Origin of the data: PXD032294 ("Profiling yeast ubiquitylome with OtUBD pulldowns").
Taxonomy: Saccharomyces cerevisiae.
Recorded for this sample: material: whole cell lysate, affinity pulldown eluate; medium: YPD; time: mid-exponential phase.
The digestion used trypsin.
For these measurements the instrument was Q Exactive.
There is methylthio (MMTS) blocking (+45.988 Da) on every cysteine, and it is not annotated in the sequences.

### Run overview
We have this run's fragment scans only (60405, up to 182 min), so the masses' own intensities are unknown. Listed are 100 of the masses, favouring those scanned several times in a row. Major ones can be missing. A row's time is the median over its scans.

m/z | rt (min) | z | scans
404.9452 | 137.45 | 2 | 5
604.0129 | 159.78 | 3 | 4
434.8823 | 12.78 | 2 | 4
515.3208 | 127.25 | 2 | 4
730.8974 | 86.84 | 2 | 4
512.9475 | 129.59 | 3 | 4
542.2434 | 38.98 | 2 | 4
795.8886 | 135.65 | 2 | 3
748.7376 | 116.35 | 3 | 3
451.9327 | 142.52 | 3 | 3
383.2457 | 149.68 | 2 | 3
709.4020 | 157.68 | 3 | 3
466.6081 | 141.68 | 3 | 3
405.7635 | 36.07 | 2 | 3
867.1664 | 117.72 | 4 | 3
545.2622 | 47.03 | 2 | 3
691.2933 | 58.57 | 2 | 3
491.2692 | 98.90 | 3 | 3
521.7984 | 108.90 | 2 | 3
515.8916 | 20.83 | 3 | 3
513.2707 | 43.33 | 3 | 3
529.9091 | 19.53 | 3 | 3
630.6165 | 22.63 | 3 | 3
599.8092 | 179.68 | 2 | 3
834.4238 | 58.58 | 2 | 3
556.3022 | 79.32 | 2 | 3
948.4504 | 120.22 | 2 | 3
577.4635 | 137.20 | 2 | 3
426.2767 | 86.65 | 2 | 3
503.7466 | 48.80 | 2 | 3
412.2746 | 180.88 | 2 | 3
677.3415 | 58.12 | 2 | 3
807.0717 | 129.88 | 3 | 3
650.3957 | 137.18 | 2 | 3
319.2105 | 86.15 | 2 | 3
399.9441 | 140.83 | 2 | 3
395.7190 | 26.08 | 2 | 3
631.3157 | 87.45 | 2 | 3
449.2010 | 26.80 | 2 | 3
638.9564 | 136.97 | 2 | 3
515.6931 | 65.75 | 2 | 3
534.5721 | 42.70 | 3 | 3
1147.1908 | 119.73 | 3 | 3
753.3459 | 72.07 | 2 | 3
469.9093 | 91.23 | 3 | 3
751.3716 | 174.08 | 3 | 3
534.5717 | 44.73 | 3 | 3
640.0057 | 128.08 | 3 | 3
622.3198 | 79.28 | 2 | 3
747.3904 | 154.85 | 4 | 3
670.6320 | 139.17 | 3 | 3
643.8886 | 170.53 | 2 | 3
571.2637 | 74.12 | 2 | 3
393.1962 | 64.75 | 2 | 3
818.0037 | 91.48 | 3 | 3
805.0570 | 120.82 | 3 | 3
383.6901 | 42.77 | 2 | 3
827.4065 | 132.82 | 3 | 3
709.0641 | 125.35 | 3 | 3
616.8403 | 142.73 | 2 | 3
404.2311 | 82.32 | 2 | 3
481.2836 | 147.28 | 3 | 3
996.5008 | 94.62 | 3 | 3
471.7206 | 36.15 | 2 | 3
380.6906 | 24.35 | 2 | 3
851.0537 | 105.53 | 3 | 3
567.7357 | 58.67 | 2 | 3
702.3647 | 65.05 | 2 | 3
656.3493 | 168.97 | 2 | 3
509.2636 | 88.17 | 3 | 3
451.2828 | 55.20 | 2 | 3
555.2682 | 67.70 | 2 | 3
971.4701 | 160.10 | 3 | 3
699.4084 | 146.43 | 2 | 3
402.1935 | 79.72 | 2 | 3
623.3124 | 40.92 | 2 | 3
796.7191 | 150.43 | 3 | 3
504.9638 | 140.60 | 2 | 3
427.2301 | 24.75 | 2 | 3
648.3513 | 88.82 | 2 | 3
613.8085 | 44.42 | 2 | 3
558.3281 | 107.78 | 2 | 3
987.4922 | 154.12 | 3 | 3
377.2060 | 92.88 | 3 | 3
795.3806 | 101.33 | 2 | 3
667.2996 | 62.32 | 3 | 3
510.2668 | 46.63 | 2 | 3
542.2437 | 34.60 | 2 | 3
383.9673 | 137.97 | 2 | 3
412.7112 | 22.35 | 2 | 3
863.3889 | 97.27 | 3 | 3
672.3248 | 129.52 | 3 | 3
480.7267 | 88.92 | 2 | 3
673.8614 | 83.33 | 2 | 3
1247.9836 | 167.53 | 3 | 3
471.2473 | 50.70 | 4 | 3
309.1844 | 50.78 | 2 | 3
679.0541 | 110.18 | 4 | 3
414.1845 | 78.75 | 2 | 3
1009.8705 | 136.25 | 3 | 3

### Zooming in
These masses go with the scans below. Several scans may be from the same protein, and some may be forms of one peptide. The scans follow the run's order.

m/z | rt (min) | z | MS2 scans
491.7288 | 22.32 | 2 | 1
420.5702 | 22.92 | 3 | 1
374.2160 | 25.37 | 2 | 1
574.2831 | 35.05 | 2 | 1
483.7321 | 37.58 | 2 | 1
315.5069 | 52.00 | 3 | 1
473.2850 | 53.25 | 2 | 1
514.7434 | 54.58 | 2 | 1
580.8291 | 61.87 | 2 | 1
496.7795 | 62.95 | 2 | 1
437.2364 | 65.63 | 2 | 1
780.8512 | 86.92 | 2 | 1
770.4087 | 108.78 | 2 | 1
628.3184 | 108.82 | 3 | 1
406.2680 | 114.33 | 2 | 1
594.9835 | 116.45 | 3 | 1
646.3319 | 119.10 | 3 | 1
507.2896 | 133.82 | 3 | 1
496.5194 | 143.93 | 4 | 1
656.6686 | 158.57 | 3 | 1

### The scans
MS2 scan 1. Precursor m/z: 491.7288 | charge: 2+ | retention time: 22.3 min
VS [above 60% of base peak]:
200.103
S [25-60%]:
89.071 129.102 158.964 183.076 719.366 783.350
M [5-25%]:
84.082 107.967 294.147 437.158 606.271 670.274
Ion assignments: 84.08 immonium K-NH3, 129.10 y1-H2O, 183.08 b2-NH3, 200.10 b2, 294.15 y2, 606.27 y6-CH4SO, 670.27 y6, 783.35 y7
Suggested sequence: AQLSSSDM(ox)K
Conf.: 0.90
Competing matches: none close
From: Increased sodium tolerance protein 2 (IST2, P38250)

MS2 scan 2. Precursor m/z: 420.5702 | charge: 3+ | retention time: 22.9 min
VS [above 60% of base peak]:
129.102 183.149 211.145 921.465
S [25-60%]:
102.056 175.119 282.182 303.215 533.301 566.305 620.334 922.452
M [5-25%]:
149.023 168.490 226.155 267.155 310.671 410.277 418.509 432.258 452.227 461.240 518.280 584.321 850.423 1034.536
Ion assignments: 102.06 immonium E, 175.12 y1, 183.15 internal PL-CO, 211.15 internal PL, 226.16 b2, 267.16 y4++, 282.18 internal PLA, 303.22 y2, 310.67 y5++, 410.28 b4, 432.26 y3, 452.23 y8-H2O++, 461.24 y8++, 533.30 y4, 566.31 y10++, 620.33 y5, 850.42 y7, 921.47 y8, 1034.54 y9
Suggested sequence: KPLATESTEKR
Conf.: 0.99
Competing matches: none close
From: Increased sodium tolerance protein 2 (IST2, P38250)

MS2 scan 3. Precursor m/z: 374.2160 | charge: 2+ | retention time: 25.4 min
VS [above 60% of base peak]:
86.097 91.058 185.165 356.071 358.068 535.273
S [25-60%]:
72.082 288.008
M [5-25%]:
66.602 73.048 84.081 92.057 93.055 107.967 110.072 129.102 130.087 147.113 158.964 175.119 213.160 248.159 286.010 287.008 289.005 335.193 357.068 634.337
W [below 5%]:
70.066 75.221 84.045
Ion assignments: 72.08 immonium V, 84.05 immonium E-H2O, 84.08 immonium K-NH3, 86.10 immonium L/I, 129.10 y1-H2O, 130.09 y1-NH3, 147.11 y1, 185.17 a2, 213.16 b2, 248.16 y2, 335.19 y3, 535.27 y5, 634.34 y6
Suggested sequence: LVAESTK
Conf.: 0.99
Competing matches: none close
From: Midasin (MDN1, Q12019)

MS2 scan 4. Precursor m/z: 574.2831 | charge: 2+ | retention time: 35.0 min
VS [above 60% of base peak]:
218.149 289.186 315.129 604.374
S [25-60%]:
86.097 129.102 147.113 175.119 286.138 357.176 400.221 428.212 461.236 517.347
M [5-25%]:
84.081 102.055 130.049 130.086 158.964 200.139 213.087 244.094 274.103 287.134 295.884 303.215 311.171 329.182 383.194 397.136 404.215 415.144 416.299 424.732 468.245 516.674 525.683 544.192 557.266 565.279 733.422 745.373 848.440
Ion assignments: 84.08 immonium K-NH3, 86.10 immonium L/I, 102.06 immonium E, 175.12 y1, 213.09 b2, 303.22 y2, 397.14 b4-H2O, 415.14 b4, 416.30 y3, 424.73 y7++, 468.25 y8++, 517.35 y4, 544.19 b5, 565.28 precursor-H2O++, 604.37 y5, 733.42 y6, 848.44 y7
Suggested sequence: (pyro)-QTSDESTIKR
Conf.: 0.99
Competing matches: none close
From: Proteasome component ECM29 (ECM29, P38737)

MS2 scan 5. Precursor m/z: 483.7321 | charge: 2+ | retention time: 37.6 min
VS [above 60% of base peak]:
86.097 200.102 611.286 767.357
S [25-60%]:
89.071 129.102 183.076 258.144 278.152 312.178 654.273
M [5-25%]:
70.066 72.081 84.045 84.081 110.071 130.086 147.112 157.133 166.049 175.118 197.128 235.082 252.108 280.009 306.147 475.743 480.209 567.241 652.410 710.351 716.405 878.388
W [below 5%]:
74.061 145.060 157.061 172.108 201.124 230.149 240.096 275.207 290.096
Compared with scan 1, the neutral mass is about 15.99 Da lighter. Shared peaks include scan 1's b2. Shifted by that mass: that scan's y2 to 278.15, y6 to 654.27, y7 to 767.36.
Ion assignments: 84.05 immonium Q-NH3, 84.08 immonium K-NH3, 86.10 immonium L/I, 129.10 y1-H2O, 130.09 y1-NH3, 147.11 y1, 172.11 a2, 183.08 b2-NH3, 200.10 b2, 201.12 internal LS, 278.15 y2, 290.10 internal SSD, 480.21 y4, 567.24 y5, 654.27 y6, 767.36 y7, 878.39 y8-NH3
Suggested sequence: AQLSSSDMK
Conf.: 0.99
Competing matches: none close
From: Increased sodium tolerance protein 2 (IST2, P38250)

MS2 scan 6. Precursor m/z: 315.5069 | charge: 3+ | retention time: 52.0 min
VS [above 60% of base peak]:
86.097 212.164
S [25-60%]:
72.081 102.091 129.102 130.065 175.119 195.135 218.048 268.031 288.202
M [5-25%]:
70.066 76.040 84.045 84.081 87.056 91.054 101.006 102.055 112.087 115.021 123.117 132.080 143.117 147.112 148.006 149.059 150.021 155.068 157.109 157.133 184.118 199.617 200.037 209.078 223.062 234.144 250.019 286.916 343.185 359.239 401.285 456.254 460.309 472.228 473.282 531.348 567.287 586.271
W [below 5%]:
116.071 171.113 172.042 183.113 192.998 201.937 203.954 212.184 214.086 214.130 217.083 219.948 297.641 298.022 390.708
Ion assignments: 84.05 immonium E-H2O, 86.10 immonium L/I, 87.06 immonium N, 102.06 immonium E, 112.09 immonium R-NH3, 157.11 y1-H2O, 175.12 y1, 288.20 y2, 343.19 b2, 359.24 y3, 456.25 y4-NH3, 472.23 b3, 473.28 y4, 586.27 b4
Suggested sequence: RWENALR
Conf.: 0.99
Competing matches: none close
From: Respiratory supercomplex factor 2, mitochondrial (RCF2, P53721)

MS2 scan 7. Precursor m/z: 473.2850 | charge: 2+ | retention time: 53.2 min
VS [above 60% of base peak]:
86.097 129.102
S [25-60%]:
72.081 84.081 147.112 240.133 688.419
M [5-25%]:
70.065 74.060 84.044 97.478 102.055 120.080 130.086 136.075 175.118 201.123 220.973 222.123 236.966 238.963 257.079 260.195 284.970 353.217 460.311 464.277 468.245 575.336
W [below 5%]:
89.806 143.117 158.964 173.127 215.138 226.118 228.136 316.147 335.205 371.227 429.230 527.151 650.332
Ion assignments: 72.08 immonium V, 74.06 immonium T, 84.04 immonium E-H2O, 84.08 immonium K-NH3, 86.10 immonium L/I, 102.06 a1, 129.10 y1-H2O, 130.09 y1-NH3, 147.11 y1, 173.13 internal TV-CO, 201.12 internal TV, 240.13 b2-H2O, 260.20 y2, 316.15 internal DTV, 353.22 b3-H2O, 371.23 b3, 429.23 internal IDTV, 460.31 y4, 464.28 precursor-H2O++, 468.25 b4-H2O, 575.34 y5, 688.42 y6
Suggested sequence: EKIDTVLK
Conf.: 0.99
Competing matches: none close
From: Dimethyladenosine transferase (DIM1, P41819)

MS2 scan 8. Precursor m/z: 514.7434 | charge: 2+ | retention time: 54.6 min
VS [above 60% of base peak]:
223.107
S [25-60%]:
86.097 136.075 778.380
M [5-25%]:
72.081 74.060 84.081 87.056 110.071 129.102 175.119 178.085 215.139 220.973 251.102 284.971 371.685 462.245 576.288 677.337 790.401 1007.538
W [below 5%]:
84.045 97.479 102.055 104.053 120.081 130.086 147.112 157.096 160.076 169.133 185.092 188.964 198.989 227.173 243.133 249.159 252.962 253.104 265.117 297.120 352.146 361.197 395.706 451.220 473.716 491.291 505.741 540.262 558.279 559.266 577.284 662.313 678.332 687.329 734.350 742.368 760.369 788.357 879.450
Ion assignments: 74.06 immonium T, 87.06 immonium N, 136.08 immonium Y, 175.12 y1, 223.11 a2, 251.10 b2, 265.12 internal YT, 352.15 b3, 361.20 y2, 462.25 y3, 505.74 precursor-H2O++, 558.28 y4-H2O, 559.27 y4-NH3, 576.29 y4, 677.34 y5, 760.37 y6-H2O, 778.38 y6
Suggested sequence: SYTTNTWR
Conf.: 0.99
Competing matches: none close
From: 60S ribosomal export protein NMD3 (NMD3, P38861)

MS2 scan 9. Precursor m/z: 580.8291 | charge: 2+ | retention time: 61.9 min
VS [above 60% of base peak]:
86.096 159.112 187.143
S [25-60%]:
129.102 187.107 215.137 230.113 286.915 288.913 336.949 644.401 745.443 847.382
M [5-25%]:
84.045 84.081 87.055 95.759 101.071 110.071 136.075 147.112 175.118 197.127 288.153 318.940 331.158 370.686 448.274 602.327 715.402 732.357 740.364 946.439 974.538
Ion assignments: 84.05 immonium Q-NH3, 84.08 immonium K-NH3, 86.10 immonium L/I, 101.07 immonium Q, 129.10 y1-H2O, 147.11 y1, 159.11 a2, 187.11 b2, 187.14 internal IT-CO, 197.13 internal PV, 215.14 internal IT, 230.11 internal TQ, 288.15 b3, 331.16 internal TQT, 448.27 y4, 644.40 y6, 745.44 y7, 974.54 y9
Suggested sequence: SVTQTPVSITK
Conf.: 0.99
Competing matches: none close
From: Pre-mRNA-splicing factor RSE1 (RSE1, Q04693)

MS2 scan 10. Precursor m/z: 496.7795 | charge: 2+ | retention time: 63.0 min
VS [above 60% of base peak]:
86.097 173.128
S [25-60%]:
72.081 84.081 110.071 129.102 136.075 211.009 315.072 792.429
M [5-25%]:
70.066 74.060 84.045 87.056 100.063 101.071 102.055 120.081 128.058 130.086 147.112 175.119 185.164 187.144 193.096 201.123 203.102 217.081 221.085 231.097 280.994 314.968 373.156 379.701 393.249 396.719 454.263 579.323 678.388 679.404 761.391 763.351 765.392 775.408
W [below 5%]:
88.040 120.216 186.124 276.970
Ion assignments: 72.08 immonium V, 84.05 immonium E-H2O, 84.08 immonium K-NH3, 86.10 immonium L/I, 87.06 immonium N, 102.06 immonium E, 120.08 immonium F, 173.13 a2, 175.12 y1, 201.12 b2, 396.72 y6++, 579.32 y4, 678.39 y5, 775.41 y6-NH3, 792.43 y6
Suggested sequence: SLNVEFKR
Conf.: 0.95
Competing matches: none close
From: Increased sodium tolerance protein 2 (IST2, P38250)

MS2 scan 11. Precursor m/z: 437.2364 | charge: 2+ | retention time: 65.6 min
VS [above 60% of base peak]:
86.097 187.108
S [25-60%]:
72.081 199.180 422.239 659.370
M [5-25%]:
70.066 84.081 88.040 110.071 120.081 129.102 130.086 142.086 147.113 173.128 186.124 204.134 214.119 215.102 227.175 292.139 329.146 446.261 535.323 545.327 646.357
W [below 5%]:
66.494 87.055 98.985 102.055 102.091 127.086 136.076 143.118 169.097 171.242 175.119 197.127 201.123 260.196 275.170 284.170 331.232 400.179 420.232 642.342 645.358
Ion assignments: 72.08 immonium V, 84.08 immonium K-NH3, 86.10 immonium L/I, 87.06 immonium N, 88.04 a1, 129.10 y1-H2O, 130.09 y1-NH3, 147.11 y1, 186.12 internal VN-CO, 187.11 a2, 214.12 internal VN, 215.10 b2, 260.20 y2, 329.15 b3, 331.23 y3, 400.18 internal NVDA, 446.26 y4, 545.33 y5, 642.34 y6-NH3, 659.37 y6
Suggested sequence: DVNVDALK
Conf.: 0.99
Competing matches: none close
From: Midasin (MDN1, Q12019)

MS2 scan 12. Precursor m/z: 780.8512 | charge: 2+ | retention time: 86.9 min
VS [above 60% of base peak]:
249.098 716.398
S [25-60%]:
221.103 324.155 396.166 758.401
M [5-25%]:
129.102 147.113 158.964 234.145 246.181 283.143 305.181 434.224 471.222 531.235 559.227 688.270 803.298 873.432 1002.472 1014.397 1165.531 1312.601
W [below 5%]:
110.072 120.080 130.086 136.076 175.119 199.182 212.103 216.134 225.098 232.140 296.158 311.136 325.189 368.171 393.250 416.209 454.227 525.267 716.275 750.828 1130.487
Ion assignments: 110.07 immonium H, 120.08 immonium F, 129.10 y1-H2O, 130.09 y1-NH3, 136.08 immonium Y, 147.11 y1, 212.10 internal PN, 216.13 y2-H2O, 221.10 a2, 234.15 y2, 249.10 b2, 283.14 internal FY-CO, 305.18 y3, 311.14 internal FY, 325.19 internal PNL, 368.17 a3, 396.17 b3, 416.21 y4-H2O, 434.22 y4, 454.23 internal PNLE, 525.27 internal PNLEA, 531.24 a4, 559.23 b4, 688.27 b5, 758.40 y7, 803.30 b6, 873.43 y8, 1002.47 y9, 1014.40 b8, 1165.53 y10, 1312.60 y11
Suggested sequence: (pyro)-QHFYEDPNLEASK
Conf.: 0.99
Competing matches: none close
From: Midasin (MDN1, Q12019)

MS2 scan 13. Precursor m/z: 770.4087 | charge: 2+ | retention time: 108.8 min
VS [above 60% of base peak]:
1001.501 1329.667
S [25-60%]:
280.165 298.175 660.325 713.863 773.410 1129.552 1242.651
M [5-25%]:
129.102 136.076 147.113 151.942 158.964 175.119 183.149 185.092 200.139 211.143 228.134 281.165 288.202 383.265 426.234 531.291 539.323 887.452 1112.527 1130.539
Ion assignments: 175.12 y1, 183.15 a2, 185.09 internal PS, 200.14 internal NI-CO, 211.14 b2, 228.13 internal NI, 280.17 b3-H2O, 288.20 y2, 298.18 b3, 426.23 internal PSLQ, 531.29 y4, 539.32 b5, 660.33 y5, 713.86 y12++, 773.41 y6, 887.45 y7, 1001.50 y8, 1112.53 y9-NH3, 1129.55 y9, 1242.65 y10, 1329.67 y11
Suggested sequence: IPSLQNNIEENLR
Conf.: 0.99
Competing matches: none close
From: Proteasome component ECM29 (ECM29, P38737)

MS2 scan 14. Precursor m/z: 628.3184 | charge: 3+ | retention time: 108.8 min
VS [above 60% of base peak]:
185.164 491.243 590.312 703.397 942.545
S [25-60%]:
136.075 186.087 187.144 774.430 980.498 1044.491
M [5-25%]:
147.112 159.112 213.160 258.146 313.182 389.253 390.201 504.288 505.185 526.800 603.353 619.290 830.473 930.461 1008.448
Ion assignments: 136.08 immonium Y, 147.11 y1, 185.16 internal LV-CO, 213.16 internal LV, 258.15 y2-H2O, 389.25 b3, 390.20 y3, 491.24 y4, 590.31 y5, 703.40 y6, 774.43 y7
Suggested sequence: KLFPDYEDTALVTNEK
Conf.: 0.99
Competing matches: none close
From: Midasin (MDN1, Q12019)

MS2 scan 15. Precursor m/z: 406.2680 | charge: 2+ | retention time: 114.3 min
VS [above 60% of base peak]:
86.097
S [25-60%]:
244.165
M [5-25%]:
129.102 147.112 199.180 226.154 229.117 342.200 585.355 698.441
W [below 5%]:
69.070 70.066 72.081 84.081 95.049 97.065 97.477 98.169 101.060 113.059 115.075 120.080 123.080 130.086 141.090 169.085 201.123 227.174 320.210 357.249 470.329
Ion assignments: 70.07 immonium P, 84.08 immonium K-NH3, 86.10 immonium L/I, 129.10 y1-H2O, 130.09 y1-NH3, 147.11 y1, 199.18 a2, 201.12 internal LD-CO, 226.15 y2-H2O, 227.17 b2, 229.12 internal LD, 244.17 y2, 342.20 b3, 357.25 y3, 470.33 y4, 585.36 y5, 698.44 y6
Suggested sequence: ILDLLPK
Conf.: 0.99
Competing matches: none close
From: Midasin (MDN1, Q12019)

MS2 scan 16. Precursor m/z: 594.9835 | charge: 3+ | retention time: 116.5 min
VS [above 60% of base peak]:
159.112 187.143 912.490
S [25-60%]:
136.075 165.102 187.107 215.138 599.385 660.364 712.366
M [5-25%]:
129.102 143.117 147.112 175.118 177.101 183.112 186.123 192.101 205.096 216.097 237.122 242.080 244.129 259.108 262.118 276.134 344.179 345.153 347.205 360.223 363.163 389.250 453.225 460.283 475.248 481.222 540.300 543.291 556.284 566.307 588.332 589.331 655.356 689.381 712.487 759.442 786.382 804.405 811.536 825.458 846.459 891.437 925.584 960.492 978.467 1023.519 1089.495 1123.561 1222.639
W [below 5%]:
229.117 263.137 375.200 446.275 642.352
Ion assignments: 129.10 y1-H2O, 136.08 immonium Y, 147.11 y1, 159.11 a2, 187.11 b2, 244.13 b3, 262.12 internal GFG, 375.20 internal GFGL, 389.25 y2, 460.28 y3, 543.29 b6-H2O, 589.33 y4, 642.35 b7-H2O, 660.36 b7, 759.44 y6, 846.46 y7, 960.49 y8, 1123.56 b11, 1222.64 y10
Suggested sequence: SVGFGLVYNSVAEAK(gg)K
Conf.: 0.90
Competing matches: none close
From: Small ribosomal subunit protein eS24A (RPS24A, P0CX31)

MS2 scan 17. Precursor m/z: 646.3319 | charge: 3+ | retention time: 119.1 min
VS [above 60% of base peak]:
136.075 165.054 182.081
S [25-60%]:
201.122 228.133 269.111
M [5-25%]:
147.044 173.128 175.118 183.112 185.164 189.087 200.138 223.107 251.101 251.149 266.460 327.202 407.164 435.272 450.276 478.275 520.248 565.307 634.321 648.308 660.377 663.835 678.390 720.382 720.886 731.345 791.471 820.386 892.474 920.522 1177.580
Ion assignments: 136.08 immonium Y, 173.13 internal SI-CO, 182.08 y1, 183.11 internal SI-H2O, 189.09 internal TS, 200.14 a2, 201.12 internal SI, 228.13 b2, 251.10 y2-H2O, 251.15 internal IH, 269.11 y2, 407.16 internal PGHD, 478.28 b4, 520.25 internal PGHDL, 565.31 b5, 648.31 internal PGHDLQ, 660.38 b6-H2O, 663.84 b12++, 678.39 b6, 720.38 b13++, 720.89 b13++ isotope, 791.47 b7, 920.52 b8
Suggested sequence: LNIHSIIEPGHDLQTSY
Conf.: 0.99
Competing matches: none close
From: Increased sodium tolerance protein 2 (IST2, P38250)

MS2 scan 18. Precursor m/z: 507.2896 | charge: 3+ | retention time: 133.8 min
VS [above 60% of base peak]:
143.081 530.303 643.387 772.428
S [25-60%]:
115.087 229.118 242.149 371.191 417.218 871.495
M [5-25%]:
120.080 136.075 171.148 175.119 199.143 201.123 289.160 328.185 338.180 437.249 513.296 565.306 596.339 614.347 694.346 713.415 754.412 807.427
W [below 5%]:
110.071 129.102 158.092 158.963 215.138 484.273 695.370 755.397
Ion assignments: 136.08 immonium Y, 158.09 y1-NH3, 175.12 y1, 338.18 y2, 437.25 y3, 513.30 b5, 565.31 y4, 596.34 b6-H2O, 614.35 b6, 694.35 y5, 713.42 b7, 807.43 y6
Suggested sequence: KGDVITVLEQVYR
Conf.: 0.99
Competing matches: none close
From: Class E vacuolar protein-sorting machinery protein HSE1 (HSE1, P38753)

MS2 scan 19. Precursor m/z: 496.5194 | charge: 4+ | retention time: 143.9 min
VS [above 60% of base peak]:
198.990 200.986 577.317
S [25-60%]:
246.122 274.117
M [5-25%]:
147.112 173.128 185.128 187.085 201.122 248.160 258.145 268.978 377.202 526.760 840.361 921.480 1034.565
Ion assignments: 147.11 y1, 173.13 internal SL-CO, 185.13 internal AL, 201.12 internal SL, 246.12 a2, 258.15 y2-H2O, 274.12 b2, 377.20 y3, 526.76 b9++, 577.32 y5, 840.36 b7
Suggested sequence: SWDGKEHIVAALVSLTEK
Conf.: 0.90
Competing matches: none close
From: Proteasome component ECM29 (ECM29, P38737)

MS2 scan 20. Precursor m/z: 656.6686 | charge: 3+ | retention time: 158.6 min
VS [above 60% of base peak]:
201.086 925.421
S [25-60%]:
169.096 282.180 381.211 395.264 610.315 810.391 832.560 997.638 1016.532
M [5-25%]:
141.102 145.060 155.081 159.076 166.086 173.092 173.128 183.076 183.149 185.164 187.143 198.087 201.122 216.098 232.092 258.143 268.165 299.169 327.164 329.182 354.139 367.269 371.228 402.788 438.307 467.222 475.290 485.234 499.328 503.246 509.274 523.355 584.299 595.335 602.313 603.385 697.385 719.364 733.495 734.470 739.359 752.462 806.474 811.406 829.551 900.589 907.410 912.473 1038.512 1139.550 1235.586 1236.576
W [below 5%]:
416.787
Ion assignments: 145.06 b2, 232.09 b3, 258.14 internal GSL, 327.16 b4-H2O, 329.18 internal INT, 371.23 internal LSAV, 381.21 y3, 485.23 b6-H2O, 503.25 b6, 509.27 y4, 584.30 b7-H2O, 602.31 b7, 610.32 y5, 697.39 b8-H2O, 739.36 y6, 810.39 y7, 907.41 y8-H2O, 912.47 y17++, 925.42 y8, 1038.51 y9, 1139.55 y10, 1235.59 y11-H2O, 1236.58 y11-NH3
Suggested sequence: SGSLSAVINTLDAETQSFK
Conf.: 0.99
Competing matches: none close
From: Midasin (MDN1, Q12019)

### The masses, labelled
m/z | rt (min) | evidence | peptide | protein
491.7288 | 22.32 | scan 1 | AQLSSSDM(ox)K | IST2
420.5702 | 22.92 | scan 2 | KPLATESTEKR | IST2
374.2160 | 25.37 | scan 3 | LVAESTK | MDN1
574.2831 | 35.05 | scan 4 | (pyro)-QTSDESTIKR | ECM29
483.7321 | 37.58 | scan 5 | AQLSSSDMK | IST2
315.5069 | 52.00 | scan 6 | RWENALR | RCF2
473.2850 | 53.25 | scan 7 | EKIDTVLK | DIM1
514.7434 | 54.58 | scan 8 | SYTTNTWR | NMD3
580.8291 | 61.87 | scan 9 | SVTQTPVSITK | RSE1
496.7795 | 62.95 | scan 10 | SLNVEFKR | IST2
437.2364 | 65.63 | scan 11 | DVNVDALK | MDN1
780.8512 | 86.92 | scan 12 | (pyro)-QHFYEDPNLEASK | MDN1
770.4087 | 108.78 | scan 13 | IPSLQNNIEENLR | ECM29
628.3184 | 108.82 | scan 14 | KLFPDYEDTALVTNEK | MDN1
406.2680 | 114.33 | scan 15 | ILDLLPK | MDN1
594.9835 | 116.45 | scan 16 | SVGFGLVYNSVAEAK(gg)K | RPS24A
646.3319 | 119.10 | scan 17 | LNIHSIIEPGHDLQTSY | IST2
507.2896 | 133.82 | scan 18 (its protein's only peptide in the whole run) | KGDVITVLEQVYR | HSE1 (rests on one peptide)
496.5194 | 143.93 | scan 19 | SWDGKEHIVAALVSLTEK | ECM29
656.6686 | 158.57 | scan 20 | SGSLSAVINTLDAETQSFK | MDN1

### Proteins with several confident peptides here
- Scans 1, 2, 5, 10 and 17: 4 peptides of Increased sodium tolerance protein 2 (IST2, P38250). These scans cover residues 26-50, 410-418 and 708-718 of its 946 residues.
- Scans 3, 11, 12, 14, 15 and 20: 6 peptides of Midasin (MDN1, Q12019). These scans cover residues 3180-3195, 3254-3272, 3515-3522, 3570-3582, 3716-3722 and 4786-4792 of its 4910 residues.
- Scans 4, 13 and 19: 3 peptides of Proteasome component ECM29 (ECM29, P38737). These scans cover residues 1603-1620, 1698-1707 and 1836-1848 of its 1868 residues.